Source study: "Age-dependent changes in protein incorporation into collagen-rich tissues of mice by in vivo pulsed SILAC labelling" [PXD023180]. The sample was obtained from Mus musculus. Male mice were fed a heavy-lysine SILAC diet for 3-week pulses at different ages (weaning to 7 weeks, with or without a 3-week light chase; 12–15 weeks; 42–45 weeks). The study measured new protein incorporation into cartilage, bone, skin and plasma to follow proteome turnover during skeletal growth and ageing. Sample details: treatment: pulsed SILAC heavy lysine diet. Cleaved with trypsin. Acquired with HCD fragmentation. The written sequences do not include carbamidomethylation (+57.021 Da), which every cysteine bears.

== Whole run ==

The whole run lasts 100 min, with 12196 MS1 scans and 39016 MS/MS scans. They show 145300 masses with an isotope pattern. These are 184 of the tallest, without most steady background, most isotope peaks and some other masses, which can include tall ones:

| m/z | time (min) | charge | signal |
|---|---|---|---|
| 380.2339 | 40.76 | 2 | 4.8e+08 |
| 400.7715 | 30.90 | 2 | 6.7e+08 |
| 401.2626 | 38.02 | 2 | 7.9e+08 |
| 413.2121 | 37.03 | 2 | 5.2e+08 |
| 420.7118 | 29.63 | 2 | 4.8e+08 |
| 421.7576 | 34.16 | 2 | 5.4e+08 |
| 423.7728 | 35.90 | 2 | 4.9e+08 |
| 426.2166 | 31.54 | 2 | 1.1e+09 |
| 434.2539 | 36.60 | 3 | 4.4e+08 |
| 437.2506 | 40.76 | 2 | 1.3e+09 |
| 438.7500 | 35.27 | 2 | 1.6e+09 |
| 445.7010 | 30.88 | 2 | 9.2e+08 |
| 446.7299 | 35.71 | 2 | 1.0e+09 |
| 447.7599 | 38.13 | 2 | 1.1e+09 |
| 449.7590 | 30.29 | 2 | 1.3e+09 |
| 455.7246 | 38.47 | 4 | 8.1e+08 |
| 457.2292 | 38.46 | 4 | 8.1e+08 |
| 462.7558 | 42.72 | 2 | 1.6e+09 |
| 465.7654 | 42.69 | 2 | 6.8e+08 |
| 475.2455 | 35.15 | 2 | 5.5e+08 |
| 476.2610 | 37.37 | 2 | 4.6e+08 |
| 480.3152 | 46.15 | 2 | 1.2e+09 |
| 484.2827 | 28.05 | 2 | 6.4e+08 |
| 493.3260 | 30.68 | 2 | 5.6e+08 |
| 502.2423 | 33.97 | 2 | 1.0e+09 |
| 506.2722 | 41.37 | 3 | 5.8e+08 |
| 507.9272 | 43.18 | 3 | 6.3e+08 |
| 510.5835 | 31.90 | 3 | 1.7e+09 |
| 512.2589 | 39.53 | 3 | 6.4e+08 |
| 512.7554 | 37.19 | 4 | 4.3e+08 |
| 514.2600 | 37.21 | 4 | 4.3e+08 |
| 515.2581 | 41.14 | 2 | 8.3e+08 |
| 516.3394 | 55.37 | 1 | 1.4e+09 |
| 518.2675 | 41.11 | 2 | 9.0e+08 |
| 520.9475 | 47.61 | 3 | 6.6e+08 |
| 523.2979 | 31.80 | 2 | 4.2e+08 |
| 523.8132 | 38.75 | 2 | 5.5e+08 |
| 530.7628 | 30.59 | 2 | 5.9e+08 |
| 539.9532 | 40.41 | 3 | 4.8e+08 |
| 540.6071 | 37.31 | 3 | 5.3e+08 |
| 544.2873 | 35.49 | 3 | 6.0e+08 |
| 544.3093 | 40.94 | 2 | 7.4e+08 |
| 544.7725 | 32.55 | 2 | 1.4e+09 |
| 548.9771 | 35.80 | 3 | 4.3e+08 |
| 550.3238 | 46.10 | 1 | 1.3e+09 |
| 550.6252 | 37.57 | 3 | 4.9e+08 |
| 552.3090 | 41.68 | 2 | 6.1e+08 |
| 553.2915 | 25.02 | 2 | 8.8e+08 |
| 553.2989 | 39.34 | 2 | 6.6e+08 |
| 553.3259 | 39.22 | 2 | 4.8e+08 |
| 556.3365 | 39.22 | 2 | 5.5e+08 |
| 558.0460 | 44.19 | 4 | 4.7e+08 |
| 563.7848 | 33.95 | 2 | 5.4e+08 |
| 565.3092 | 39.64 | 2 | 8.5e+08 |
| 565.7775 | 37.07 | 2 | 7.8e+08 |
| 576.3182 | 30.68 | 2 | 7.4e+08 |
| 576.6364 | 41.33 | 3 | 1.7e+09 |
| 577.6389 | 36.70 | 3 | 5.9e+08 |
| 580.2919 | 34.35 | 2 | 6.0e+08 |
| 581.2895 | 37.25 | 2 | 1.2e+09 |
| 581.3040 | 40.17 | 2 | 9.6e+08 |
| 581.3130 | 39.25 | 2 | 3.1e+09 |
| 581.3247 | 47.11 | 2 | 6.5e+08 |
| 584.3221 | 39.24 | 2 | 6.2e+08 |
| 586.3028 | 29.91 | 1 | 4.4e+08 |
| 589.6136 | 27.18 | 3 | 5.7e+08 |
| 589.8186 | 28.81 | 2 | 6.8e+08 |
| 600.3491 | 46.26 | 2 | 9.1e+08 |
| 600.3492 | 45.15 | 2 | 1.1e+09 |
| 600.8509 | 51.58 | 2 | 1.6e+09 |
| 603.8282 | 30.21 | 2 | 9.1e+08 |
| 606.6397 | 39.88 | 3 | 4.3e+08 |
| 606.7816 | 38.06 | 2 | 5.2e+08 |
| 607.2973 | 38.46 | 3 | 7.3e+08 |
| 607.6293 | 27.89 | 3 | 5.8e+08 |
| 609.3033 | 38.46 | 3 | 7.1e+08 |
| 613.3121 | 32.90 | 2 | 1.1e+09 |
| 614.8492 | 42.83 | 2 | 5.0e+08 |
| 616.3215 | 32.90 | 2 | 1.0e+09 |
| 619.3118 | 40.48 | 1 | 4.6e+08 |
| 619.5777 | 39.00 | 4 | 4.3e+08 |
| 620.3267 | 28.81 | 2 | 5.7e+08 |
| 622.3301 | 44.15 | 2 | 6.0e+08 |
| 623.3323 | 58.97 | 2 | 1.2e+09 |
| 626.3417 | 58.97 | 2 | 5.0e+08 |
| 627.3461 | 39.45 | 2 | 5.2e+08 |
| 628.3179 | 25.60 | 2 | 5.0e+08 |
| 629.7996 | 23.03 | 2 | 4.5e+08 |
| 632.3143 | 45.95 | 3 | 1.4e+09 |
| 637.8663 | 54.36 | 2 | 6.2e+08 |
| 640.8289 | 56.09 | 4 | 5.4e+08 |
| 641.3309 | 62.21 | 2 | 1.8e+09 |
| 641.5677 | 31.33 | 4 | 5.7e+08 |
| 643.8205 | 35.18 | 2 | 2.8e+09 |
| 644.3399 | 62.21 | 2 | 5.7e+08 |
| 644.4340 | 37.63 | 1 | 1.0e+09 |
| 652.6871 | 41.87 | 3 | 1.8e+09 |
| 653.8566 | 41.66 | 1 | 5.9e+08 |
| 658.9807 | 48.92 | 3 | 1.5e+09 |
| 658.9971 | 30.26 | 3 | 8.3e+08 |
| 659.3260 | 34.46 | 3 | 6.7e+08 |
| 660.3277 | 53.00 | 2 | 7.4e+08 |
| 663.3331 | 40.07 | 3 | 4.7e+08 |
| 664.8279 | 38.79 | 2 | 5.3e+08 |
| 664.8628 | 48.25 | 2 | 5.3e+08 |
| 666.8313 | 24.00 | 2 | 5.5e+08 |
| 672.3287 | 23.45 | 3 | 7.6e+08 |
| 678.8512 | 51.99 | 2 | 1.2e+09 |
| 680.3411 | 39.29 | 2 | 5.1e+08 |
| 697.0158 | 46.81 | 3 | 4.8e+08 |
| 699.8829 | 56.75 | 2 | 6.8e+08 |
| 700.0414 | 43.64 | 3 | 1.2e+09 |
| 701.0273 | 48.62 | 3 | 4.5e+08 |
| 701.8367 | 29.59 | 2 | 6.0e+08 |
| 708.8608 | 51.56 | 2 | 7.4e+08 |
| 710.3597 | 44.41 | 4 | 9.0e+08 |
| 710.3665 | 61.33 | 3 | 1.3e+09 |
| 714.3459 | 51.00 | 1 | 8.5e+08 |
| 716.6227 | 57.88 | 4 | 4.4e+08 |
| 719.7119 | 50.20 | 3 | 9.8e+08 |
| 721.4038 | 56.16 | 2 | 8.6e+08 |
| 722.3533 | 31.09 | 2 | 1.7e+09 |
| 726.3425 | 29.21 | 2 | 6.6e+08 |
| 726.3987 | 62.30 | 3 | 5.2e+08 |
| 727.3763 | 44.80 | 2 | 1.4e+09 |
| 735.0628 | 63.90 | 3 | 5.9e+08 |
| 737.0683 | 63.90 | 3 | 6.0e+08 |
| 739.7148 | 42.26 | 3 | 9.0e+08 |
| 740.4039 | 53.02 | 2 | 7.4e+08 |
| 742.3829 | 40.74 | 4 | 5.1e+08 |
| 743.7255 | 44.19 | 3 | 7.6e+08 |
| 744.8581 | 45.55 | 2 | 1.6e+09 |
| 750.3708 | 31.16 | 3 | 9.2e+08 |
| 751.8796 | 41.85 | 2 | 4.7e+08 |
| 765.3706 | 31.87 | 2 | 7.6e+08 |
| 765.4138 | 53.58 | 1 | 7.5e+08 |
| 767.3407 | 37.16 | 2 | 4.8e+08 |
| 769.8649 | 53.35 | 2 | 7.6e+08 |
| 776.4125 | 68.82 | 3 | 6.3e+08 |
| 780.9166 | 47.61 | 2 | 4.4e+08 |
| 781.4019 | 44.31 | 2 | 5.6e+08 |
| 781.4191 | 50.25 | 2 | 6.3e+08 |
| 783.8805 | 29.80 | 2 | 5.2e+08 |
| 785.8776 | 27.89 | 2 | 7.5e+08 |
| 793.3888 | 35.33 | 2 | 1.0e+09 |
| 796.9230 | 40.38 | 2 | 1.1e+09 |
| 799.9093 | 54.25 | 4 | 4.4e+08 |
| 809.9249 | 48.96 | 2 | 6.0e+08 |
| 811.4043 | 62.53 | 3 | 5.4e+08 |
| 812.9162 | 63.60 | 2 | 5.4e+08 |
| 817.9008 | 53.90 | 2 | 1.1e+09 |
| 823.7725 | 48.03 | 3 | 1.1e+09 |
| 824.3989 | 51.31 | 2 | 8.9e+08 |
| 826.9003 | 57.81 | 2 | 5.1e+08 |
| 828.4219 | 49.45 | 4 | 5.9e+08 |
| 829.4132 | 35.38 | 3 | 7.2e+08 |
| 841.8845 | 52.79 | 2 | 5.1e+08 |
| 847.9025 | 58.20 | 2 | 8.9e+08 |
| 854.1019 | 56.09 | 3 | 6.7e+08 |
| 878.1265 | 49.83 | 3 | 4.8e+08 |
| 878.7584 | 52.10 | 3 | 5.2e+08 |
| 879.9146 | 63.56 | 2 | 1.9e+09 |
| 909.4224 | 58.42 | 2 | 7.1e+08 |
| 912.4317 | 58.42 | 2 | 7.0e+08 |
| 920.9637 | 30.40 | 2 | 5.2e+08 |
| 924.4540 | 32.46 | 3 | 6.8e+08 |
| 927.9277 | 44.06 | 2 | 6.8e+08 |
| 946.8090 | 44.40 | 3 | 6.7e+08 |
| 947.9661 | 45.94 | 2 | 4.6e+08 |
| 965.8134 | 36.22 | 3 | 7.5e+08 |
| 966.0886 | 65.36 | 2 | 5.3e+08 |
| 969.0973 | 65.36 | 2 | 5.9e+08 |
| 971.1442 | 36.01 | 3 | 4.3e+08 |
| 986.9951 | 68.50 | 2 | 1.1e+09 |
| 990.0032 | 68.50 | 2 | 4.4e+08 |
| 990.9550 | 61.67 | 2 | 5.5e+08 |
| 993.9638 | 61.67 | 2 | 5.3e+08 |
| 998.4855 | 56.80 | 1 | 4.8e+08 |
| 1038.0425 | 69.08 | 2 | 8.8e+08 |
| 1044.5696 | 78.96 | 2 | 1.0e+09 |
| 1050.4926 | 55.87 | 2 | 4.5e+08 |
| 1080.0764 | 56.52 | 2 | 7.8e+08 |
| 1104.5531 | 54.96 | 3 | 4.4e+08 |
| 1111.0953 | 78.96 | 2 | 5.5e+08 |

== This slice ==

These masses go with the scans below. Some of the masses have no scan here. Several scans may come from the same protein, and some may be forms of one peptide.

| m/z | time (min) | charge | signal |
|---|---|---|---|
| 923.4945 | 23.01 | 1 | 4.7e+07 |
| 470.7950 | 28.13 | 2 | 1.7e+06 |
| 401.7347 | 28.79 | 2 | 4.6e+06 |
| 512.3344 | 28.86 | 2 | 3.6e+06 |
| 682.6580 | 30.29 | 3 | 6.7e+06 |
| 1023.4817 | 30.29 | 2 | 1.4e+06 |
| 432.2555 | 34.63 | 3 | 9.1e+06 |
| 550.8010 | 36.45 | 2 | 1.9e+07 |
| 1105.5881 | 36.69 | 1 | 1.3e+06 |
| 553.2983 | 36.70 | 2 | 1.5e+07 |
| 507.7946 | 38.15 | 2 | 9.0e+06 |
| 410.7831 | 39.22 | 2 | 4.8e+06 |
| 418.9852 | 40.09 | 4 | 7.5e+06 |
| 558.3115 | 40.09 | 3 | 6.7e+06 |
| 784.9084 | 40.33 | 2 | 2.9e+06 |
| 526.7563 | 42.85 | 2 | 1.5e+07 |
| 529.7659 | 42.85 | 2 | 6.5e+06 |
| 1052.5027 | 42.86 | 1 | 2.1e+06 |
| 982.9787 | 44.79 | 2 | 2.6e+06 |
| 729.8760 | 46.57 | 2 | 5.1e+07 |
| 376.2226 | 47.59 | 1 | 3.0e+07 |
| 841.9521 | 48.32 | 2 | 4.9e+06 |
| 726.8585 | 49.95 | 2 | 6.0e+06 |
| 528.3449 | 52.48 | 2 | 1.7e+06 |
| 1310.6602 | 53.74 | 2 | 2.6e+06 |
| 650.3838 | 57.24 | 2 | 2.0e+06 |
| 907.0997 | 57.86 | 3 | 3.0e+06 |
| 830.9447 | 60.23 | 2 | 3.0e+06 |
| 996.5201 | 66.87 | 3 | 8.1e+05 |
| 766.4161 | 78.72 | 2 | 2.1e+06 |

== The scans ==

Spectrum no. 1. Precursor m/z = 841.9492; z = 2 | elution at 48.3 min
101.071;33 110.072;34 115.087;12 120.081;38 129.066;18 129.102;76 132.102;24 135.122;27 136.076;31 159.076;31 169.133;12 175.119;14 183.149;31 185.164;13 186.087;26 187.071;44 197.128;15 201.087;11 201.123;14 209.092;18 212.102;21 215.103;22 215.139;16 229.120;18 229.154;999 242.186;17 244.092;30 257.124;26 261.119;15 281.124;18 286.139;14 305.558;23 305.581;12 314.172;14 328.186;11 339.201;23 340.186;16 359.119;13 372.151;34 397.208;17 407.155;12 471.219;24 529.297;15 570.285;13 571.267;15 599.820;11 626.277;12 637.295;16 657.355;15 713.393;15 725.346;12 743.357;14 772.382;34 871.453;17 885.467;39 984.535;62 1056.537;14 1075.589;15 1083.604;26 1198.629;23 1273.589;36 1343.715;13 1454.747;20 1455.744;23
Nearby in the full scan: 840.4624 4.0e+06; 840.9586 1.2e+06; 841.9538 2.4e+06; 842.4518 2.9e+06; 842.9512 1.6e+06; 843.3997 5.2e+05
Proposed sequence: IKTADQDLVVDAGQPL - 0.99
Source protein: Titin (Ttn, A2ASS6)
Annotation:
| m/z | ion |
|---|---|
| 132.102 | y_1 |
| 229.154 | y_2 |
| 242.186 | b_2 |
| 529.297 | b_5 |
| 657.355 | b_6 |
| 772.382 | b_7 |
| 885.467 | b_8 |
| 984.535 | b_9 |
| 1083.604 | b_10 |
| 1198.629 | b_11 |
| 599.820 | b_11^2+ |
| 1454.747 | b_14 |
| 339.201 | y_3-H2O |
| 340.186 | y_3-NH3 |
| 397.208 | y_4-NH3 |
| 129.066 | internal AG |
| 159.076 | internal AD-CO |
| 186.087 | internal GQ |
| 187.071 | internal AD |
| 201.123 | internal DL-CO |
| 215.103 | internal VD |
| 229.120 | internal DL |
| 244.092 | internal DQ |
| 257.124 | internal AGQ |
| 286.139 | internal VDA |
| 314.172 | internal VVD |
| 328.186 | internal DLV |
| 359.119 | internal DQD |
| 372.151 | internal DAGQ |
| 101.071 | Q immonium |
| 1455.744 | b_14 isotope |

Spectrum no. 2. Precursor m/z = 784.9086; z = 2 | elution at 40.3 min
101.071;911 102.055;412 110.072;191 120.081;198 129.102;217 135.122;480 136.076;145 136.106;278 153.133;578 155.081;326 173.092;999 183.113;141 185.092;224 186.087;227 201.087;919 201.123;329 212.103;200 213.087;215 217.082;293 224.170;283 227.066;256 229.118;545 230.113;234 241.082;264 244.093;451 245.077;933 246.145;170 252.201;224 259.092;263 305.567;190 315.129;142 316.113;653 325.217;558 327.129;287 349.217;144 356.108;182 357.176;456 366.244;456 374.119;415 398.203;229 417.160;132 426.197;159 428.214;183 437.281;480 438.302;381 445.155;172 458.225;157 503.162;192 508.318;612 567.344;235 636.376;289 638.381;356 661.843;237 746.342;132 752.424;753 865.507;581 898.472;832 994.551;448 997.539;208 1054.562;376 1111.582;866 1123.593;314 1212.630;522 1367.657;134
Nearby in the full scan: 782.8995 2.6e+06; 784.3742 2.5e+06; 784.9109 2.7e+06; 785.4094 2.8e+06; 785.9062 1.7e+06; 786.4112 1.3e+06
Proposed sequence: LDQTGGVDFQAANVK(+6.02) - 0.90
Source protein: Titin (Ttn, A2ASS6)
Annotation:
| m/z | ion |
|---|---|
| 153.133 | y_1 |
| 252.201 | y_2 |
| 366.244 | y_3 |
| 437.281 | y_4 |
| 508.318 | y_5 |
| 636.376 | y_6 |
| 898.472 | y_8 |
| 997.539 | y_9 |
| 1054.562 | y_10 |
| 1111.582 | y_11 |
| 1212.630 | y_12 |
| 229.118 | b_2 |
| 357.176 | b_3 |
| 458.225 | b_4 |
| 135.122 | y_1-H2O |
| 136.106 | y_1-NH3 |
| 349.217 | y_3-NH3 |
| 661.843 | y_13-H2O^2+ |
| 201.123 | a_2 |
| 101.071 | Q immonium |
| 120.081 | F immonium |

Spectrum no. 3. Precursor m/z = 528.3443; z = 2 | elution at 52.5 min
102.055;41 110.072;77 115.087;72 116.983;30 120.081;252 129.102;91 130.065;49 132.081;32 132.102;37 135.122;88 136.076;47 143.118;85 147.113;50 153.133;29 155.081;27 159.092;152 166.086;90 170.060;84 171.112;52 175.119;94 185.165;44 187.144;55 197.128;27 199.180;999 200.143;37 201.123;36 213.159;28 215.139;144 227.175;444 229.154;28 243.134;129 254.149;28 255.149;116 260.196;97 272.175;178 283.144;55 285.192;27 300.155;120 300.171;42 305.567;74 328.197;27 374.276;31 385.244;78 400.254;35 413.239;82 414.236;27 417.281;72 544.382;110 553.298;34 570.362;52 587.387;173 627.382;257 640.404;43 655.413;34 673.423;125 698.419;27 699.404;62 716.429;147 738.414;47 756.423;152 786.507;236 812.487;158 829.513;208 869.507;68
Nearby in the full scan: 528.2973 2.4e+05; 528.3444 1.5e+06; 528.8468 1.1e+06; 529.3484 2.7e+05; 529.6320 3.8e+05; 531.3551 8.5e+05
Proposed sequence: LIIEGIR(+0.98)LK - 0.90
Source protein: Titin (Ttn, A2ASS6)
Annotation:
| m/z | ion |
|---|---|
| 147.113 | y_1 |
| 260.196 | y_2 |
| 417.281 | y_3 |
| 587.387 | y_5 |
| 716.429 | y_6 |
| 829.513 | y_7 |
| 227.175 | b_2 |
| 129.102 | y_1-H2O |
| 400.254 | y_3-NH3 |
| 570.362 | y_5-NH3 |
| 698.419 | y_6-H2O |
| 699.404 | y_6-NH3 |
| 812.487 | y_7-NH3 |
| 199.180 | a_2 |
| 300.155 | internal IEG |
| 328.197 | internal GIR(+0.98) |
| 413.239 | internal IIEG |
| 102.055 | E immonium |

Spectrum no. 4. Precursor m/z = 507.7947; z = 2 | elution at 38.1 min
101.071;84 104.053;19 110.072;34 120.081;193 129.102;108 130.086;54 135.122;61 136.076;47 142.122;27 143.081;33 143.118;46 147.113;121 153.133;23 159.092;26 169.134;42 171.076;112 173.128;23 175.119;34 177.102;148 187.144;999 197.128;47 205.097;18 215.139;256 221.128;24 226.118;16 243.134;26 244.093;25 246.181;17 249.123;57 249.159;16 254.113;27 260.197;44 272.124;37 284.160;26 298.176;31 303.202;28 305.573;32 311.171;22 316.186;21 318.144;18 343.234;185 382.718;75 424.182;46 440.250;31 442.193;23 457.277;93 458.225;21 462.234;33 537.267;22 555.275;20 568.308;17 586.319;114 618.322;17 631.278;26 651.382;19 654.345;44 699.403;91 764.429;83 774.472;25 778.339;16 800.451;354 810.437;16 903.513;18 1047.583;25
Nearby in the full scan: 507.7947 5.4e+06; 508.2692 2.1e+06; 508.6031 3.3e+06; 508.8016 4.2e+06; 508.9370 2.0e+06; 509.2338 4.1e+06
Proposed sequence: TLTLENPVK - 0.99
Source protein: Titin (Ttn, A2ASS6)
Annotation:
| m/z | ion |
|---|---|
| 147.113 | y_1 |
| 246.181 | y_2 |
| 343.234 | y_3 |
| 457.277 | y_4 |
| 586.319 | y_5 |
| 699.403 | y_6 |
| 800.451 | y_7 |
| 215.139 | b_2 |
| 316.186 | b_3 |
| 129.102 | y_1-H2O |
| 130.086 | y_1-NH3 |
| 440.250 | y_4-NH3 |
| 568.308 | y_5-H2O |
| 197.128 | b_2-H2O |
| 298.176 | b_3-H2O |
| 654.345 | b_6-H2O |
| 187.144 | a_2 |
| 243.134 | internal LE |
| 244.093 | internal EN |
| 311.171 | internal NPV |
| 458.225 | internal TLEN |

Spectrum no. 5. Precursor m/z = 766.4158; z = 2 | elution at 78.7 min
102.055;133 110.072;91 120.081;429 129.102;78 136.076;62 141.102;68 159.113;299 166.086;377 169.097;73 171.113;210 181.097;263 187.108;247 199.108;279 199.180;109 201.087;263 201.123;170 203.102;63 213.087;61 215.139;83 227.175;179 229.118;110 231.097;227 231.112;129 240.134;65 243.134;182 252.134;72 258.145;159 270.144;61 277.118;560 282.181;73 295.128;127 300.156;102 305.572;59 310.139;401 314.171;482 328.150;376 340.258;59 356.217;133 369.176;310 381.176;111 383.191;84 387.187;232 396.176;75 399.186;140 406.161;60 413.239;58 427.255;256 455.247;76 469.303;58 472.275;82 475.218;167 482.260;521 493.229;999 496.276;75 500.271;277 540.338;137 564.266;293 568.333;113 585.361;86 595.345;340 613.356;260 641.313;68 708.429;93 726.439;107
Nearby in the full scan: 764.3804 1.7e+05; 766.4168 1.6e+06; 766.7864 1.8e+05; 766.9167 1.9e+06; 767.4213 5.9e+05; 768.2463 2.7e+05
Proposed sequence: SVAELLIIEAPTEF - 0.99
Source protein: Titin (Ttn, A2ASS6)
Annotation:
| m/z | ion |
|---|---|
| 166.086 | y_1 |
| 295.128 | y_2 |
| 396.176 | y_3 |
| 493.229 | y_4 |
| 564.266 | y_5 |
| 187.108 | b_2 |
| 258.145 | b_3 |
| 387.187 | b_4 |
| 500.271 | b_5 |
| 613.356 | b_6 |
| 726.439 | b_7 |
| 277.118 | y_2-H2O |
| 475.218 | y_4-H2O |
| 169.097 | b_2-H2O |
| 240.134 | b_3-H2O |
| 369.176 | b_4-H2O |
| 482.260 | b_5-H2O |
| 595.345 | b_6-H2O |
| 708.429 | b_7-H2O |
| 159.113 | a_2 |
| 472.275 | a_5 |
| 585.361 | a_6 |
| 171.113 | internal VA |
| 181.097 | internal PT-H2O |
| 199.108 | internal PT |
| 199.180 | internal LL-CO |
| 201.087 | internal AE |
| 203.102 | internal TE-CO |
| 213.087 | internal TE-H2O |
| 215.139 | internal EL-CO |
| 227.175 | internal LL |
| 231.097 | internal TE |
| 243.134 | internal EL |
| 252.134 | internal APT-H2O |
| 270.144 | internal APT |
| 300.156 | internal VAE |
| 310.139 | internal PTE-H2O |
| 314.171 | internal AEL |
| 328.150 | internal PTE |
| 340.258 | internal LLI |
| 356.217 | internal ELL |
| 399.186 | internal EAPT |
| 413.239 | internal VAEL |
| 427.255 | internal AELL |
| 469.303 | internal ELLI |
| 102.055 | E immonium |
| 120.081 | F immonium |

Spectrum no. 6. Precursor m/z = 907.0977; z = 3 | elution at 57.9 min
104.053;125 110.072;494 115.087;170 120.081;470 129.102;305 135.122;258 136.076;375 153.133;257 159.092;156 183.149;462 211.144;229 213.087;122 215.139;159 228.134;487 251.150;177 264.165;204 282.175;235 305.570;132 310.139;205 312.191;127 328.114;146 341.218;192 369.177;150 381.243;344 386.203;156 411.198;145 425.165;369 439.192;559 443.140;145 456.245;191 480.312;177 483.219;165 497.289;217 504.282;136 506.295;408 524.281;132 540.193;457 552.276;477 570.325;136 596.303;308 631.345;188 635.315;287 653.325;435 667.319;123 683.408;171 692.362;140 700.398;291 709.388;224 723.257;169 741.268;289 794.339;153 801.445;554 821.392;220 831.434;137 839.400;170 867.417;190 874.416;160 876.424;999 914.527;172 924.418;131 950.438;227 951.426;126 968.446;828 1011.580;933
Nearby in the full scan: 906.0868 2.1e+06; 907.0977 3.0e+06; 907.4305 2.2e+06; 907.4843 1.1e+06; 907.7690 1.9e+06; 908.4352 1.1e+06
Proposed sequence: DSVHLTWEPPDDDGGSPLTGYVVEK(+6.02) - 0.99
Source protein: Titin (Ttn, A2ASS6)
Annotation:
| m/z | ion |
|---|---|
| 153.133 | y_1 |
| 282.175 | y_2 |
| 381.243 | y_3 |
| 480.312 | y_4 |
| 700.398 | y_6 |
| 801.445 | y_7 |
| 914.527 | y_8 |
| 1011.580 | y_9 |
| 506.295 | y_9^2+ |
| 876.424 | y_17^2+ |
| 439.192 | b_4 |
| 552.276 | b_5 |
| 653.325 | b_6 |
| 839.400 | b_7 |
| 968.446 | b_8 |
| 135.122 | y_1-H2O |
| 264.165 | y_2-H2O |
| 497.289 | y_9-H2O^2+ |
| 867.417 | y_17-H2O^2+ |
| 635.315 | b_6-H2O |
| 821.392 | b_7-H2O |
| 411.198 | b_7-H2O^2+ |
| 950.438 | b_8-H2O |
| 524.281 | a_5 |
| 183.149 | internal PL-CO |
| 211.144 | internal PL |
| 213.087 | internal PD |
| 215.139 | internal LT |
| 251.150 | internal HL |
| 310.139 | internal PPD |
| 312.191 | internal PLT |
| 328.114 | internal PDD |
| 425.165 | internal PPDD |
| 443.140 | internal PDDD |
| 540.193 | internal PPDDD |
| 631.345 | internal PLTGYV |
| 110.072 | H immonium |
| 136.076 | Y immonium |
| 159.092 | W immonium |

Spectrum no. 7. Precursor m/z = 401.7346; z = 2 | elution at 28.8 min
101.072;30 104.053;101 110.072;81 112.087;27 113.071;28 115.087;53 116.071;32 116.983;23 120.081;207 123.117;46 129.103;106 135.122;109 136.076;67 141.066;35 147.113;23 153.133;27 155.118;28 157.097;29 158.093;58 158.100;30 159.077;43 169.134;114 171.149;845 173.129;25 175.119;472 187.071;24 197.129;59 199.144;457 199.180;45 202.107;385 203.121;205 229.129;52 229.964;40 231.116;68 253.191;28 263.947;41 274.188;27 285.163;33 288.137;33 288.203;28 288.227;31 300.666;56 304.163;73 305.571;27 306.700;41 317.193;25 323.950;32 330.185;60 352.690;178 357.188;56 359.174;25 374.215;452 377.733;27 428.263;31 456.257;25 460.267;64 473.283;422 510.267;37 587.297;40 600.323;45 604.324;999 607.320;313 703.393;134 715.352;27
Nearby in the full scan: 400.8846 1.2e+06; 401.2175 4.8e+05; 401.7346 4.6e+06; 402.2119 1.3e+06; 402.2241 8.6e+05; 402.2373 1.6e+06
Proposed sequence: VVMVGAAR - 0.99
Source protein: Titin (Ttn, A2ASS6)
Annotation:
| m/z | ion |
|---|---|
| 175.119 | y_1 |
| 317.193 | y_3 |
| 374.215 | y_4 |
| 473.283 | y_5 |
| 604.324 | y_6 |
| 703.393 | y_7 |
| 199.144 | b_2 |
| 330.185 | b_3 |
| 158.093 | y_1-NH3 |
| 229.129 | y_2-NH3 |
| 357.188 | y_4-NH3 |
| 456.257 | y_5-NH3 |
| 587.297 | y_6-NH3 |
| 171.149 | a_2 |
| 129.103 | internal VG-CO |
| 157.097 | internal VG |
| 203.121 | internal VM-CO |
| 231.116 | internal VM |
| 288.137 | internal MVG |
| 359.174 | internal MVGA |
| 104.053 | M immonium |
| 112.087 | R-NH3 immonium |

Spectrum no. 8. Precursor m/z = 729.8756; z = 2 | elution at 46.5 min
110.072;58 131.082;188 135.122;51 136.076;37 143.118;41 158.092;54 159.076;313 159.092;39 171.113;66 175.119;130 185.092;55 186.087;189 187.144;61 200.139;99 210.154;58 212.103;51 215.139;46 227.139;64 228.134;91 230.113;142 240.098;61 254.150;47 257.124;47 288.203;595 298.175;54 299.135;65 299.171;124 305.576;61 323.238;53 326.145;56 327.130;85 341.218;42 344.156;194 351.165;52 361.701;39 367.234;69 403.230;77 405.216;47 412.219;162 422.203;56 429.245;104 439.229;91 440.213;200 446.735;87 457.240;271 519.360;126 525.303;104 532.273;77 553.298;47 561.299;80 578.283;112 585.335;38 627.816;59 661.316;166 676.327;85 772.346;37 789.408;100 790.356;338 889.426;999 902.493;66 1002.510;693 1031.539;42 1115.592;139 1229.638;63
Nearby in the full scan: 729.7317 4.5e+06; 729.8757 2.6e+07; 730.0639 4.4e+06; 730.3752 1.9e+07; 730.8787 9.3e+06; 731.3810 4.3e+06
Proposed sequence: SAANLIVEEEDLR - 0.99
Source protein: Titin (Ttn, A2ASS6)
Annotation:
| m/z | ion |
|---|---|
| 175.119 | y_1 |
| 288.203 | y_2 |
| 403.230 | y_3 |
| 532.273 | y_4 |
| 661.316 | y_5 |
| 790.356 | y_6 |
| 889.426 | y_7 |
| 1002.510 | y_8 |
| 1115.592 | y_9 |
| 1229.638 | y_10 |
| 159.076 | b_2 |
| 230.113 | b_3 |
| 344.156 | b_4 |
| 457.240 | b_5 |
| 158.092 | y_1-NH3 |
| 772.346 | y_6-H2O |
| 212.103 | b_3-H2O |
| 326.145 | b_4-H2O |
| 327.130 | b_4-NH3 |
| 439.229 | b_5-H2O |
| 440.213 | b_5-NH3 |
| 553.298 | b_6-NH3 |
| 131.082 | a_2 |
| 429.245 | a_5 |
| 186.087 | internal AN |
| 200.139 | internal NL-CO |
| 228.134 | internal NL |
| 257.124 | internal AAN |
| 299.171 | internal ANL |
| 341.218 | internal NLI |

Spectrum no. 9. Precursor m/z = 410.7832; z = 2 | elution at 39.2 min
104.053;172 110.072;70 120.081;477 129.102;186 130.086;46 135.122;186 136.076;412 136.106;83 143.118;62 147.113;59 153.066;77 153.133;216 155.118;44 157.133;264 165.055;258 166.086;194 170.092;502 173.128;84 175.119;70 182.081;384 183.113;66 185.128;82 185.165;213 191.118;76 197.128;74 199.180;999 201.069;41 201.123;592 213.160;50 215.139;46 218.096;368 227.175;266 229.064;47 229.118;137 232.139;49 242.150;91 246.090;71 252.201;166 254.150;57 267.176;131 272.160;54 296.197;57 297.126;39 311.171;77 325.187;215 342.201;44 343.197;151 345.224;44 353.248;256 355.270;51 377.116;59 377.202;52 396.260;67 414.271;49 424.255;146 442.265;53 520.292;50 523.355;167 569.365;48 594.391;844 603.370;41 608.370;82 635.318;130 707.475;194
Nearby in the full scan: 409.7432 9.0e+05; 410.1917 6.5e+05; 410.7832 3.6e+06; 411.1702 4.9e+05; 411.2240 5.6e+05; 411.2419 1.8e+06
Proposed sequence: LLAGITVK(+6.02) - 0.99
Source protein: Titin (Ttn, A2ASS6)
Annotation:
| m/z | ion |
|---|---|
| 153.133 | y_1 |
| 252.201 | y_2 |
| 353.248 | y_3 |
| 523.355 | y_5 |
| 594.391 | y_6 |
| 707.475 | y_7 |
| 227.175 | b_2 |
| 569.365 | b_6 |
| 135.122 | y_1-H2O |
| 136.106 | y_1-NH3 |
| 199.180 | a_2 |
| 242.150 | internal LAG |
| 254.150 | internal GIT-H2O |
| 272.160 | internal GIT |
| 343.197 | internal AGIT |

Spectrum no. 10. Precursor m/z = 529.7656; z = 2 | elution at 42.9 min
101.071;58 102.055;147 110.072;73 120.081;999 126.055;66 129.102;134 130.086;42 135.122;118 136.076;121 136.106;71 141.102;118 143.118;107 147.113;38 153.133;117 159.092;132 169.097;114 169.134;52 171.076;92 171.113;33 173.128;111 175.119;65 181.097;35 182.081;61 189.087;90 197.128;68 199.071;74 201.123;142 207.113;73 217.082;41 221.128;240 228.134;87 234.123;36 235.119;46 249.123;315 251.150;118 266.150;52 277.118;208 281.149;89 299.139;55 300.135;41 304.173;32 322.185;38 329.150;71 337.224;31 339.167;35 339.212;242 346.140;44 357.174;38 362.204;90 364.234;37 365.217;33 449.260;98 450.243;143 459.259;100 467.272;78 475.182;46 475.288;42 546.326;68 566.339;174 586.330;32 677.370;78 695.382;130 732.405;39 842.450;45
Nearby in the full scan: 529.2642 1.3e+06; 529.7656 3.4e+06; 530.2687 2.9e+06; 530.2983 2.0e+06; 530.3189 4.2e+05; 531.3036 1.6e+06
Proposed sequence: ESFEVQWK(+6.02) - 0.99
Source protein: Titin (Ttn, A2ASS6)
Annotation:
| m/z | ion |
|---|---|
| 153.133 | y_1 |
| 339.212 | y_2 |
| 467.272 | y_3 |
| 566.339 | y_4 |
| 695.382 | y_5 |
| 842.450 | y_6 |
| 217.082 | b_2 |
| 135.122 | y_1-H2O |
| 136.106 | y_1-NH3 |
| 322.185 | y_2-NH3 |
| 449.260 | y_3-H2O |
| 450.243 | y_3-NH3 |
| 677.370 | y_5-H2O |
| 199.071 | b_2-H2O |
| 346.140 | b_3-H2O |
| 475.182 | b_4-H2O |
| 102.055 | a_1 |
| 189.087 | a_2 |
| 228.134 | internal VQ |
| 249.123 | internal FE-CO |
| 277.118 | internal FE |
| 339.167 | internal EVQ-H2O |
| 357.174 | internal EVQ |
| 101.071 | Q immonium |
| 120.081 | F immonium |
| 159.092 | W immonium |

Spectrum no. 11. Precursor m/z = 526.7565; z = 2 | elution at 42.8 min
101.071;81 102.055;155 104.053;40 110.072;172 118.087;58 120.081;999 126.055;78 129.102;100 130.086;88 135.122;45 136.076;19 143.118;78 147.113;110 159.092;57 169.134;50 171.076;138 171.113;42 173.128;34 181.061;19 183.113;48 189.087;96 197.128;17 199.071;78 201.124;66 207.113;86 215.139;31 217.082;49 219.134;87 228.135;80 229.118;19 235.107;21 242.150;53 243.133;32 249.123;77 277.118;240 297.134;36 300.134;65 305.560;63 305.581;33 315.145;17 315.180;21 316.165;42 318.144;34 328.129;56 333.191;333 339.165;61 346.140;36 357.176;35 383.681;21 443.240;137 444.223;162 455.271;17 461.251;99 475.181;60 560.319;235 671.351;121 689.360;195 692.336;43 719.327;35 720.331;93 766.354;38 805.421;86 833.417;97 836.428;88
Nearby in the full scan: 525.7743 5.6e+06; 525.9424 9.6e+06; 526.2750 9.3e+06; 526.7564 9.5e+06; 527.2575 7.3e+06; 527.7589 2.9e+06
Compared with scan 10, this peptide measures about 6.02 Da lighter. Recurring here: that scan's b_2. Moved by the same mass: that scan's y_1 to 147.113, y_2 to 333.191, y_3 to 461.251, y_4 to 560.319, y_5 to 689.360.
Proposed sequence: ESFEVQWK - 0.99
Source protein: Titin (Ttn, A2ASS6)
Annotation:
| m/z | ion |
|---|---|
| 147.113 | y_1 |
| 333.191 | y_2 |
| 461.251 | y_3 |
| 560.319 | y_4 |
| 689.360 | y_5 |
| 836.428 | y_6 |
| 217.082 | b_2 |
| 129.102 | y_1-H2O |
| 130.086 | y_1-NH3 |
| 315.180 | y_2-H2O |
| 316.165 | y_2-NH3 |
| 443.240 | y_3-H2O |
| 444.223 | y_3-NH3 |
| 671.351 | y_5-H2O |
| 199.071 | b_2-H2O |
| 346.140 | b_3-H2O |
| 475.181 | b_4-H2O |
| 102.055 | a_1 |
| 189.087 | a_2 |
| 201.124 | internal EV-CO |
| 207.113 | internal SF-CO |
| 228.135 | internal VQ |
| 229.118 | internal EV |
| 235.107 | internal SF |
| 249.123 | internal FE-CO |
| 277.118 | internal FE |
| 315.145 | internal QW |
| 339.165 | internal EVQ-H2O |
| 357.176 | internal EVQ |
| 101.071 | Q immonium |
| 120.081 | F immonium |
| 159.092 | W immonium |

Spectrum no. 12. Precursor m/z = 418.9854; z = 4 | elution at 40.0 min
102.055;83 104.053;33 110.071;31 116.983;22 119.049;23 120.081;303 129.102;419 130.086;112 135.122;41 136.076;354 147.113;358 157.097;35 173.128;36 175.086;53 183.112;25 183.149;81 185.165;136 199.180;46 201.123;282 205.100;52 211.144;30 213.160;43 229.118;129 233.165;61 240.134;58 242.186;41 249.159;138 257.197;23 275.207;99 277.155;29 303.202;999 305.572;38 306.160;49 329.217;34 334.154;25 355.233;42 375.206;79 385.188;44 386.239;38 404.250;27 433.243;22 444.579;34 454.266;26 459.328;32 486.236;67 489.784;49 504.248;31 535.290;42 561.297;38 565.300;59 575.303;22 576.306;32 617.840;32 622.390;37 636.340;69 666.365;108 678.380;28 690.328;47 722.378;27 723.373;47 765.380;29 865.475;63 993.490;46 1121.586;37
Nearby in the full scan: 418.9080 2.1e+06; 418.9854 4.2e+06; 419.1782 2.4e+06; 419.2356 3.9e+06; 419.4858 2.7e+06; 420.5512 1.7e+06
Proposed sequence: IVEPLKDIETMEKK - 0.99
Source protein: Titin (Ttn, A2ASS6)
Annotation:
| m/z | ion |
|---|---|
| 147.113 | y_1 |
| 275.207 | y_2 |
| 404.250 | y_3 |
| 535.290 | y_4 |
| 636.340 | y_5 |
| 765.380 | y_6 |
| 993.490 | y_8 |
| 1121.586 | y_9 |
| 561.297 | y_9^2+ |
| 617.840 | y_10^2+ |
| 666.365 | y_11^2+ |
| 444.579 | y_11^3+ |
| 213.160 | b_2 |
| 129.102 | y_1-H2O |
| 130.086 | y_1-NH3 |
| 257.197 | y_2-H2O |
| 386.239 | y_3-H2O |
| 722.378 | y_12-NH3^2+ |
| 185.165 | a_2 |
| 454.266 | internal PLKD |
| 102.055 | E immonium |
| 104.053 | M immonium |

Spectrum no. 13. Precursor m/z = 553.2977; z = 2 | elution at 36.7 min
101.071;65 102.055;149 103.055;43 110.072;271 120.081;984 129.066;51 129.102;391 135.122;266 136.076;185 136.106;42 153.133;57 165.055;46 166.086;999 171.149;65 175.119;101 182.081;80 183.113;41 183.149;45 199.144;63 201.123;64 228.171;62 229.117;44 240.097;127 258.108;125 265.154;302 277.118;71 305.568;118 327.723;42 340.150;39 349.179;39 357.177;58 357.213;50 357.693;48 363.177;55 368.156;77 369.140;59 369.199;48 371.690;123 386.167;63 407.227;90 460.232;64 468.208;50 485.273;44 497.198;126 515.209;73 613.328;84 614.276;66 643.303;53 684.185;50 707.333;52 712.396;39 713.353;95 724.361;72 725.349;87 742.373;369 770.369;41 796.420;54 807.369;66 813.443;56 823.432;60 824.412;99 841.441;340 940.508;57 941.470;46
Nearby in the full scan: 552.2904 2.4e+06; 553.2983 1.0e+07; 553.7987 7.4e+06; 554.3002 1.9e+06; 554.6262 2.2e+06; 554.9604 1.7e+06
Proposed sequence: VKEQQEVVF - 0.98
Source protein: Titin (Ttn, A2ASS6)
Annotation:
| m/z | ion |
|---|---|
| 166.086 | y_1 |
| 265.154 | y_2 |
| 228.171 | b_2 |
| 357.213 | b_3 |
| 485.273 | b_4 |
| 613.328 | b_5 |
| 742.373 | b_6 |
| 371.690 | b_6^2+ |
| 841.441 | b_7 |
| 940.508 | b_8 |
| 724.361 | b_6-H2O |
| 725.349 | b_6-NH3 |
| 363.177 | b_6-NH3^2+ |
| 823.432 | b_7-H2O |
| 824.412 | b_7-NH3 |
| 813.443 | a_7 |
| 171.149 | internal VV-CO |
| 199.144 | internal VV |
| 201.123 | internal EV-CO |
| 229.117 | internal EV |
| 240.097 | internal EQ-H2O |
| 258.108 | internal EQ |
| 357.177 | internal QEV |
| 368.156 | internal EQQ-H2O |
| 386.167 | internal EQQ |
| 515.209 | internal EQQE |
| 101.071 | Q immonium |
| 102.055 | E immonium |
| 120.081 | F immonium |

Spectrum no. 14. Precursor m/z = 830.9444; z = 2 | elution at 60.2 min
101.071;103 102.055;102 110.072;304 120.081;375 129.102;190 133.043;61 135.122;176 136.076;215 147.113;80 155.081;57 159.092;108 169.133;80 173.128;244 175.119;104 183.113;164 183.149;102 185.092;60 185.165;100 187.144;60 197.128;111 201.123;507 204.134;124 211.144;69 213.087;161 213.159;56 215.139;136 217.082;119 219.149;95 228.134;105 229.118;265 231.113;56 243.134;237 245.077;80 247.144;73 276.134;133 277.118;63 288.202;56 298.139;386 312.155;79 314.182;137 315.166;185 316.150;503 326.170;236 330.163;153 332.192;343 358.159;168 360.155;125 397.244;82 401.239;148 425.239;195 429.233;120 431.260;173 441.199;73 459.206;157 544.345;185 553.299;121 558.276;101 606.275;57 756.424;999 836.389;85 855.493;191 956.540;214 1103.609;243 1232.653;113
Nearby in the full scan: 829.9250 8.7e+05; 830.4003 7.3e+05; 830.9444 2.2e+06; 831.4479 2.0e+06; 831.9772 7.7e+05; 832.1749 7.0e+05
Proposed sequence: VTDLEFTVPDLVQGK - 0.99
Source protein: Titin (Ttn, A2ASS6)
Annotation:
| m/z | ion |
|---|---|
| 147.113 | y_1 |
| 204.134 | y_2 |
| 332.192 | y_3 |
| 431.260 | y_4 |
| 544.345 | y_5 |
| 756.424 | y_7 |
| 855.493 | y_8 |
| 956.540 | y_9 |
| 1103.609 | y_10 |
| 1232.653 | y_11 |
| 201.123 | b_2 |
| 316.150 | b_3 |
| 429.233 | b_4 |
| 558.276 | b_5 |
| 129.102 | y_1-H2O |
| 314.182 | y_3-H2O |
| 315.166 | y_3-NH3 |
| 183.113 | b_2-H2O |
| 298.139 | b_3-H2O |
| 173.128 | a_2 |
| 401.239 | a_4 |
| 169.133 | internal VP-CO |
| 185.092 | internal PD-CO |
| 185.165 | internal LV-CO |
| 197.128 | internal VP |
| 213.087 | internal PD |
| 213.159 | internal LV |
| 215.139 | internal LE-CO |
| 217.082 | internal TD |
| 228.134 | internal VQ |
| 229.118 | internal DL |
| 243.134 | internal LE |
| 277.118 | internal EF |
| 312.155 | internal VPD |
| 326.170 | internal PDL |
| 330.163 | internal TDL |
| 358.159 | internal DLE |
| 425.239 | internal VPDL |
| 459.206 | internal TDLE |
| 553.299 | internal PDLVQ |
| 101.071 | Q immonium |
| 102.055 | E immonium |
| 120.081 | F immonium |

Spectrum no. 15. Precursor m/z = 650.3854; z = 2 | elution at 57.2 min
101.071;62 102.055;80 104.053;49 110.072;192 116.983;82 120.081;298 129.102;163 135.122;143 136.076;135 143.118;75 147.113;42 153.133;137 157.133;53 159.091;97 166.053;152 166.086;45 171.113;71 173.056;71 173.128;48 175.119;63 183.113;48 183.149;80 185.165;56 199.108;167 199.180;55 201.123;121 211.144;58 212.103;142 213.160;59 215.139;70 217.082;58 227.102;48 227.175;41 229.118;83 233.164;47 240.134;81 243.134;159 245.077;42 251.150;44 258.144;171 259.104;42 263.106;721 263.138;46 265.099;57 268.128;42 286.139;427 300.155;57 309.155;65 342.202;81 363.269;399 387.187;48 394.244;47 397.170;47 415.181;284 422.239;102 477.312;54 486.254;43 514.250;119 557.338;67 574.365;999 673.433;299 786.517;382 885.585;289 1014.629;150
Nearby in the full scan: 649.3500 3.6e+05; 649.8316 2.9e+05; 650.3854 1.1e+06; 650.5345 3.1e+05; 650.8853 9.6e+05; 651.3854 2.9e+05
Proposed sequence: DGLEVIVPNPIK(+6.02) - 0.99
Source protein: Titin (Ttn, A2ASS6)
Annotation:
| m/z | ion |
|---|---|
| 153.133 | y_1 |
| 363.269 | y_3 |
| 477.312 | y_4 |
| 574.365 | y_5 |
| 673.433 | y_6 |
| 786.517 | y_7 |
| 885.585 | y_8 |
| 1014.629 | y_9 |
| 173.056 | b_2 |
| 286.139 | b_3 |
| 415.181 | b_4 |
| 514.250 | b_5 |
| 135.122 | y_1-H2O |
| 557.338 | y_5-NH3 |
| 268.128 | b_3-H2O |
| 397.170 | b_4-H2O |
| 258.144 | a_3 |
| 387.187 | a_4 |
| 486.254 | a_5 |
| 143.118 | internal GL-CO |
| 171.113 | internal GL |
| 183.149 | internal PI-CO |
| 185.165 | internal VI-CO |
| 201.123 | internal EV-CO |
| 211.144 | internal PI |
| 212.103 | internal PN |
| 213.160 | internal VI |
| 215.139 | internal LE-CO |
| 229.118 | internal EV |
| 243.134 | internal LE |
| 300.155 | internal GLE |
| 309.155 | internal PNP |
| 342.202 | internal LEV |
| 422.239 | internal PNPI |
| 102.055 | E immonium |

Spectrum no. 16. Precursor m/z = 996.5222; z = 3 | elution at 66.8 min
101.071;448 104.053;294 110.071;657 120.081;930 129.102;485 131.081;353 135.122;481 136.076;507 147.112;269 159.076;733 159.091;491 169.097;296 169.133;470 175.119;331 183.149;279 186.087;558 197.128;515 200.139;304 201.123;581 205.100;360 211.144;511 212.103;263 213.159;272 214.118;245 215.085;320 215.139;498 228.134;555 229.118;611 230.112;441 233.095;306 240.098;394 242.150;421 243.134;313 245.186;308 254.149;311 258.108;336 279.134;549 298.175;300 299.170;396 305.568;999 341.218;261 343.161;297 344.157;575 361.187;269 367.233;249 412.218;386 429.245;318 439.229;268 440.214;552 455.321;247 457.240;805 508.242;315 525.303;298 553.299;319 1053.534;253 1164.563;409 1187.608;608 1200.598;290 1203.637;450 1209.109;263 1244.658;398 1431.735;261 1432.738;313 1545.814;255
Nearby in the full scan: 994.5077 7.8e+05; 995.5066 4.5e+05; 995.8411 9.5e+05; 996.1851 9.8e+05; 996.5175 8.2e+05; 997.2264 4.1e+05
Proposed sequence: SAANLIVEEEDLRIVEPLKDIETMEK as its M+3 isotope - 0.90
Source protein: Titin (Ttn, A2ASS6)
Annotation:
| m/z | ion |
|---|---|
| 147.112 | y_1 |
| 508.242 | y_4 |
| 1203.637 | y_10 |
| 1431.735 | y_12 |
| 159.076 | b_2 |
| 230.112 | b_3 |
| 344.157 | b_4 |
| 457.240 | b_5 |
| 129.102 | y_1-H2O |
| 212.103 | b_3-H2O |
| 439.229 | b_5-H2O |
| 440.214 | b_5-NH3 |
| 553.299 | b_6-NH3 |
| 131.081 | a_2 |
| 429.245 | a_5 |
| 299.170 | internal ANL |
| 341.218 | internal NLI |
| 104.053 | M immonium |
| 1432.738 | y_12 isotope |

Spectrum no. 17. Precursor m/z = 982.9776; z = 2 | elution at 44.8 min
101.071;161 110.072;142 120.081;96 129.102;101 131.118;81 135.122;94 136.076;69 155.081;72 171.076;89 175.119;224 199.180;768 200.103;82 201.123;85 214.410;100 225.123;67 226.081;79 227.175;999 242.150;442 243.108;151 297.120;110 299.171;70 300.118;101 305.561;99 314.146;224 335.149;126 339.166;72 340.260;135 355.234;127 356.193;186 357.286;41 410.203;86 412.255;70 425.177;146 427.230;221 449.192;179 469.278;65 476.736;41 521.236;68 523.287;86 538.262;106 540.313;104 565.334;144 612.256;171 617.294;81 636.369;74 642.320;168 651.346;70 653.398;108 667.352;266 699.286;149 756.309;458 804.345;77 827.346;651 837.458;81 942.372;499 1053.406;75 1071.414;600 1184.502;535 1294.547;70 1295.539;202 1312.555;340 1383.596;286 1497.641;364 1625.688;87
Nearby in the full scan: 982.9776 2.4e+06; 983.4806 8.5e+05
Proposed sequence: LIIQNAQLEDAGSYNCR - 0.99
Source protein: Titin (Ttn, A2ASS6)
Annotation:
| m/z | ion |
|---|---|
| 175.119 | y_1 |
| 335.149 | y_2 |
| 449.192 | y_3 |
| 612.256 | y_4 |
| 699.286 | y_5 |
| 756.309 | y_6 |
| 827.346 | y_7 |
| 942.372 | y_8 |
| 1071.414 | y_9 |
| 1184.502 | y_10 |
| 1312.555 | y_11 |
| 1383.596 | y_12 |
| 1497.641 | y_13 |
| 1625.688 | y_14 |
| 227.175 | b_2 |
| 340.260 | b_3 |
| 653.398 | b_6 |
| 1053.406 | y_9-H2O |
| 1294.547 | y_11-H2O |
| 1295.539 | y_11-NH3 |
| 804.345 | y_14-H2O^2+ |
| 565.334 | b_5-NH3 |
| 636.369 | b_6-NH3 |
| 199.180 | a_2 |
| 200.103 | internal AQ |
| 242.150 | internal IQ |
| 243.108 | internal QN |
| 314.146 | internal QNA |
| 355.234 | internal IIQ |
| 356.193 | internal IQN |
| 427.230 | internal IQNA |
| 469.278 | internal IIQN |
| 101.071 | Q immonium |
| 136.076 | Y immonium |

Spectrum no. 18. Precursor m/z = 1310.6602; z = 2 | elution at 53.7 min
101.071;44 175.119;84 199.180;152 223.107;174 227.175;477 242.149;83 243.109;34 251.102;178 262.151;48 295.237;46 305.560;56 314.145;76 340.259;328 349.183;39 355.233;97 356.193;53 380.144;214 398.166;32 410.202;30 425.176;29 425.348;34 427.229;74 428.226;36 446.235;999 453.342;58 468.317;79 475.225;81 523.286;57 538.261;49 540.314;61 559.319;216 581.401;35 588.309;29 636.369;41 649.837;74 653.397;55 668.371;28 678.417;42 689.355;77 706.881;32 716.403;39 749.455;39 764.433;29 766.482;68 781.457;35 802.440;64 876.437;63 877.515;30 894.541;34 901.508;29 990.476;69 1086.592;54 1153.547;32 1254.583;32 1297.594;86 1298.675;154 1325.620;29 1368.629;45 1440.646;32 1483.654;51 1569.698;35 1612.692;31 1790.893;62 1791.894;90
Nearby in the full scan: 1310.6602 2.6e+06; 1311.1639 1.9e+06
Proposed sequence: ILIIQNAQLEDAGSYN(+0.98)CRLPSSR as its M+1 isotope - 0.90
Source protein: Titin (Ttn, A2ASS6)
Annotation:
| m/z | ion |
|---|---|
| 175.119 | y_1 |
| 262.151 | y_2 |
| 349.183 | y_3 |
| 446.235 | y_4 |
| 559.319 | y_5 |
| 990.476 | y_8 |
| 1153.547 | y_9 |
| 1297.594 | y_11 |
| 1368.629 | y_12 |
| 1483.654 | y_13 |
| 1612.692 | y_14 |
| 227.175 | b_2 |
| 340.259 | b_3 |
| 453.342 | b_4 |
| 581.401 | b_5 |
| 766.482 | b_7 |
| 894.541 | b_8 |
| 428.226 | y_4-H2O |
| 678.417 | b_6-NH3 |
| 749.455 | b_7-NH3 |
| 877.515 | b_8-NH3 |
| 199.180 | a_2 |
| 425.348 | a_4 |
| 223.107 | internal SY-CO |
| 242.149 | internal IQ |
| 243.109 | internal QN |
| 251.102 | internal SY |
| 314.145 | internal QNA |
| 355.233 | internal IIQ |
| 356.193 | internal IQN |
| 427.229 | internal IQNA |
| 468.317 | internal LIIQ |
| 101.071 | Q immonium |

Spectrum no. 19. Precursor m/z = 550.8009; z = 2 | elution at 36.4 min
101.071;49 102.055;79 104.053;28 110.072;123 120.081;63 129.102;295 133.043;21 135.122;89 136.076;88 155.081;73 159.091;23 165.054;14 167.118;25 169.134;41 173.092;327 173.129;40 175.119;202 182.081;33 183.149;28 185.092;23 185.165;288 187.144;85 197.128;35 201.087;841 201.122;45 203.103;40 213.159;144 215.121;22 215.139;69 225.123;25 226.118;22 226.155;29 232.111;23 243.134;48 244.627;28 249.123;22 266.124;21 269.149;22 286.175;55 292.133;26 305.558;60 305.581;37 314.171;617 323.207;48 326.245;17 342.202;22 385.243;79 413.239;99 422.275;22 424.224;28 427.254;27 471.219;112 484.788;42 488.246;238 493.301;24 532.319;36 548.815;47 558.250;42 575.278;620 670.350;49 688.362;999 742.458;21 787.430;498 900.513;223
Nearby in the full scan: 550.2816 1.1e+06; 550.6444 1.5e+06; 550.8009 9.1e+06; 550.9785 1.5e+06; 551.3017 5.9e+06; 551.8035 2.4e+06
Proposed sequence: AELVISPSER - 0.99
Source protein: Titin (Ttn, A2ASS6)
Annotation:
| m/z | ion |
|---|---|
| 175.119 | y_1 |
| 488.246 | y_4 |
| 575.278 | y_5 |
| 688.362 | y_6 |
| 787.430 | y_7 |
| 900.513 | y_8 |
| 201.087 | b_2 |
| 314.171 | b_3 |
| 413.239 | b_4 |
| 471.219 | y_4-NH3 |
| 558.250 | y_5-NH3 |
| 670.350 | y_6-H2O |
| 173.092 | a_2 |
| 286.175 | a_3 |
| 385.243 | a_4 |
| 173.129 | internal IS-CO |
| 185.092 | internal SP |
| 185.165 | internal LV-CO |
| 201.122 | internal IS |
| 213.159 | internal LV |
| 215.139 | internal EL-CO |
| 225.123 | internal EL-H2O |
| 243.134 | internal EL |
| 326.245 | internal LVI |
| 342.202 | internal ELV |
| 102.055 | E immonium |

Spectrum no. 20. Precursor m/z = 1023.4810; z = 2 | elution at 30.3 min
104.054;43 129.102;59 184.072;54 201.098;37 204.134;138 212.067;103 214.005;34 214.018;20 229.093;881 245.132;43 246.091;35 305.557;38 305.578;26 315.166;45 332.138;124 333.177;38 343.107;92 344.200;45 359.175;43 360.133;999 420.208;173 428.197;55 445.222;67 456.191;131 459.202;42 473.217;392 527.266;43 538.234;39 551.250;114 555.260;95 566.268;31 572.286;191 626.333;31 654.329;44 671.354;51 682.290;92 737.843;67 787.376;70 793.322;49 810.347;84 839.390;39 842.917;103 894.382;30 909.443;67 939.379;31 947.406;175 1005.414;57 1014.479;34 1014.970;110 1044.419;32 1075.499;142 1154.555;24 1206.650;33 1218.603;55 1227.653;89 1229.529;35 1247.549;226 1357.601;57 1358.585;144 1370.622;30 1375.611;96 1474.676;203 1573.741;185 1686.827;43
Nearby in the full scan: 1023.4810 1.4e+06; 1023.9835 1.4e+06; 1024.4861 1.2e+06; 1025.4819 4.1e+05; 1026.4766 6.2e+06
Proposed sequence: NNMIVVQGDKHQMMSEGK - 0.99
Source protein: Titin (Ttn, A2ASS6)
Annotation:
| m/z | ion |
|---|---|
| 204.134 | y_2 |
| 333.177 | y_3 |
| 420.208 | y_4 |
| 551.250 | y_5 |
| 682.290 | y_6 |
| 810.347 | y_7 |
| 947.406 | y_8 |
| 1075.499 | y_9 |
| 1247.549 | y_11 |
| 1375.611 | y_12 |
| 1474.676 | y_13 |
| 737.843 | y_13^2+ |
| 1573.741 | y_14 |
| 787.376 | y_14^2+ |
| 1686.827 | y_15 |
| 909.443 | y_16^2+ |
| 229.093 | b_2 |
| 360.133 | b_3 |
| 473.217 | b_4 |
| 572.286 | b_5 |
| 671.354 | b_6 |
| 129.102 | y_1-H2O |
| 315.166 | y_3-H2O |
| 793.322 | y_7-NH3 |
| 1229.529 | y_11-H2O |
| 1357.601 | y_12-H2O |
| 1358.585 | y_12-NH3 |
| 212.067 | b_2-NH3 |
| 343.107 | b_3-NH3 |
| 456.191 | b_4-NH3 |
| 555.260 | b_5-NH3 |
| 654.329 | b_6-NH3 |
| 1218.603 | b_11-H2O |
| 201.098 | a_2 |
| 332.138 | a_3 |
| 445.222 | a_4 |
| 1014.479 | precursor-H2O^2+ |
| 1014.970 | precursor-NH3^2+ |
| 245.132 | internal MI |
| 246.091 | internal NM |
| 344.200 | internal MIV |
| 359.175 | internal NMI |
| 104.054 | M immonium |

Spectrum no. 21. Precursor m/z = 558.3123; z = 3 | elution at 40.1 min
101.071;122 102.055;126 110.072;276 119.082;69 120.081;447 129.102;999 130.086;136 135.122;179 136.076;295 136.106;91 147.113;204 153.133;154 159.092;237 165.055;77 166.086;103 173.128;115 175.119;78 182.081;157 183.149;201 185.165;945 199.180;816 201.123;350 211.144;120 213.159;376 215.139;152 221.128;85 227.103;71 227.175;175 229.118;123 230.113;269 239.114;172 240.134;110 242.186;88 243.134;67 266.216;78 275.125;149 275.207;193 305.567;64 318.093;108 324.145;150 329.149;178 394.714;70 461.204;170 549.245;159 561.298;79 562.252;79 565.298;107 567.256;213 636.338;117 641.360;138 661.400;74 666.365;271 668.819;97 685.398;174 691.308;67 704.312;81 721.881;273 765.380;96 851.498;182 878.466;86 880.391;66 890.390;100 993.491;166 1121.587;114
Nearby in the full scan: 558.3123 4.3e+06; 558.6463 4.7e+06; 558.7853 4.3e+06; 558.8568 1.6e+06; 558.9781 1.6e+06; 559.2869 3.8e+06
Same neutral mass as scan 12, at another charge and at about the same time. Recurring here: scan 12's y_1, y_2, y_5, y_6, y_8, y_9, y_9^2+ and y_11^2+.
Proposed sequence: IVEPLKDIETMEKK - 0.99
Source protein: Titin (Ttn, A2ASS6)
Annotation:
| m/z | ion |
|---|---|
| 147.113 | y_1 |
| 275.207 | y_2 |
| 636.338 | y_5 |
| 765.380 | y_6 |
| 878.466 | y_7 |
| 993.491 | y_8 |
| 1121.587 | y_9 |
| 561.298 | y_9^2+ |
| 666.365 | y_11^2+ |
| 213.159 | b_2 |
| 129.102 | y_1-H2O |
| 130.086 | y_1-NH3 |
| 721.881 | y_12-H2O^2+ |
| 185.165 | a_2 |
| 102.055 | E immonium |

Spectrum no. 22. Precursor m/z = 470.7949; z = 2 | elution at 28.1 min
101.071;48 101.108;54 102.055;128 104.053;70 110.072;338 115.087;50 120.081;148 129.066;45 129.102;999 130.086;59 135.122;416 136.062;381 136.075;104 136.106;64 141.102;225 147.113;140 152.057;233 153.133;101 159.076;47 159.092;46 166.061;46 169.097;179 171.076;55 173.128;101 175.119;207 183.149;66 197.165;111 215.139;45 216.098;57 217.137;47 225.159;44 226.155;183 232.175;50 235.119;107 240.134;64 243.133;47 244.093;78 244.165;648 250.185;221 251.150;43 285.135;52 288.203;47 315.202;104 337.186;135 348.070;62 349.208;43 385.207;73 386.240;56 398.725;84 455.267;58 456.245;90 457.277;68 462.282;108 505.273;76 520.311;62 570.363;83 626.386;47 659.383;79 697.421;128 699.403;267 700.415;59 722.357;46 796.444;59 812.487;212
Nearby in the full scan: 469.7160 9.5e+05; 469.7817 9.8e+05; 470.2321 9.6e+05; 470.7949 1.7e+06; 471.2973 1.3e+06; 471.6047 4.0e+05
Proposed sequence: KLELAAAPK - 0.99
Source protein: Titin (Ttn, A2ASS6)
Annotation:
| m/z | ion |
|---|---|
| 147.113 | y_1 |
| 244.165 | y_2 |
| 315.202 | y_3 |
| 386.240 | y_4 |
| 457.277 | y_5 |
| 570.363 | y_6 |
| 699.403 | y_7 |
| 812.487 | y_8 |
| 626.386 | b_6 |
| 697.421 | b_7 |
| 129.102 | y_1-H2O |
| 130.086 | y_1-NH3 |
| 226.155 | y_2-H2O |
| 225.159 | b_2-NH3 |
| 101.108 | a_1 |
| 462.282 | precursor-NH3^2+ |
| 240.134 | internal AAP |
| 385.207 | internal ELAA |
| 102.055 | E immonium |

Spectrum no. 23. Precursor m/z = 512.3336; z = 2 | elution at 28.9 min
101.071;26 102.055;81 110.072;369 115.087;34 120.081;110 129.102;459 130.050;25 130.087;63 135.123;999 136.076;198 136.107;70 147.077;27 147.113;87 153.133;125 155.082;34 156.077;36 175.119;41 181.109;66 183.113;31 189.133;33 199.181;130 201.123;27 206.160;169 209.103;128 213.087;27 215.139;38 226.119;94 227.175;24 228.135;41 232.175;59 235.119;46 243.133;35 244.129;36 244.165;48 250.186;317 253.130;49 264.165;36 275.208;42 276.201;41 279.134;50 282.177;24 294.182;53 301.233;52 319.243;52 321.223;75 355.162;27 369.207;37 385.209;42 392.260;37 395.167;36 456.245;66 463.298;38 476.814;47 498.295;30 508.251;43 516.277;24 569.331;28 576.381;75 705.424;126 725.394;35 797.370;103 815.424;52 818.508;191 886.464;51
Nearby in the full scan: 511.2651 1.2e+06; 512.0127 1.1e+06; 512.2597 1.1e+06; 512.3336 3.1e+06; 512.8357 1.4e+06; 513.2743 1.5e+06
Proposed sequence: AK(+6.02)LELAAAPK(+6.02) - 0.99
Source protein: Titin (Ttn, A2ASS6)
Annotation:
| m/z | ion |
|---|---|
| 153.133 | y_1 |
| 250.186 | y_2 |
| 321.223 | y_3 |
| 392.260 | y_4 |
| 463.298 | y_5 |
| 576.381 | y_6 |
| 705.424 | y_7 |
| 818.508 | y_8 |
| 476.814 | y_9^2+ |
| 206.160 | b_2 |
| 319.243 | b_3 |
| 135.123 | y_1-H2O |
| 136.107 | y_1-NH3 |
| 232.175 | y_2-H2O |
| 189.133 | b_2-NH3 |
| 301.233 | b_3-H2O |
| 385.209 | internal ELAA |
| 102.055 | E immonium |

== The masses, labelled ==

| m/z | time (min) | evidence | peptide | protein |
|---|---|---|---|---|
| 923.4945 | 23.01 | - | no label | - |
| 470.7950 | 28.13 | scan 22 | KLELAAAPK | Ttn |
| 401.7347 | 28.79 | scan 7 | VVMVGAAR | Ttn |
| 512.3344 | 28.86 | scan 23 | AK(+6.02)LELAAAPK(+6.02) | Ttn |
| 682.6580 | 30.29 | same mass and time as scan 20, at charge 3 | NNMIVVQGDKHQMMSEGK | Ttn |
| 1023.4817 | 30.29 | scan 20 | NNMIVVQGDKHQMMSEGK | Ttn |
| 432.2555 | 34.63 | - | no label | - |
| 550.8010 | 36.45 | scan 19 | AELVISPSER | Ttn |
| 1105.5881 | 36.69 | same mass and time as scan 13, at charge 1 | VKEQQEVVF | Ttn |
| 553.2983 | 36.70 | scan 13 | VKEQQEVVF | Ttn |
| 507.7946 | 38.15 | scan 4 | TLTLENPVK | Ttn |
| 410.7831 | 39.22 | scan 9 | LLAGITVK(+6.02) | Ttn |
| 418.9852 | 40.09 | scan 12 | IVEPLKDIETMEKK | Ttn |
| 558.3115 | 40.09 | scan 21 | IVEPLKDIETMEKK | Ttn |
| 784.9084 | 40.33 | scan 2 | LDQTGGVDFQAANVK(+6.02) | Ttn |
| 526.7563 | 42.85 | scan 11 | ESFEVQWK | Ttn |
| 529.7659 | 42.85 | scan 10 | ESFEVQWK(+6.02) | Ttn |
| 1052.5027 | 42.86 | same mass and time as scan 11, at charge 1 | ESFEVQWK | Ttn |
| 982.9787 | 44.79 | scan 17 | LIIQNAQLEDAGSYNCR | Ttn |
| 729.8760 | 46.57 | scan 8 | SAANLIVEEEDLR | Ttn |
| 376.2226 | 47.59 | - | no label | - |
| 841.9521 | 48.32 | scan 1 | IKTADQDLVVDAGQPL | Ttn |
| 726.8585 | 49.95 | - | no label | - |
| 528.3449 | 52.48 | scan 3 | LIIEGIR(+0.98)LK | Ttn |
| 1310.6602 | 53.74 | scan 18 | ILIIQNAQLEDAGSYN(+0.98)CRLPSSR as its M+1 isotope | Ttn |
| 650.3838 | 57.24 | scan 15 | DGLEVIVPNPIK(+6.02) | Ttn |
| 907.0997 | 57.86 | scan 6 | DSVHLTWEPPDDDGGSPLTGYVVEK(+6.02) | Ttn |
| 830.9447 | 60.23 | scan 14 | VTDLEFTVPDLVQGK | Ttn |
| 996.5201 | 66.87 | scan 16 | SAANLIVEEEDLRIVEPLKDIETMEK as its M+3 isotope | Ttn |
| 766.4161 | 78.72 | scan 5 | SVAELLIIEAPTEF | Ttn |

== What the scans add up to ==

- Scans 1, 2, 3, 4, 5, 6, 7, 8, 9, 10, 11, 12, 13, 14, 15, 16, 17, 18, 19, 20, 21, 22 and 23: 21 peptides of Titin (Ttn, A2ASS6). These scans cover residues 13711-13719, 13959-13973, 14307-14329, 14367-14374, 14411-14418, 14440-14448, 14512-14538, 14601-14614, 14736-14753, 14781-14806, 15191-15202, 15239-15248, 15255-15263, 15291-15315, 15330-15344 and 15485-15492 of its 35213 residues.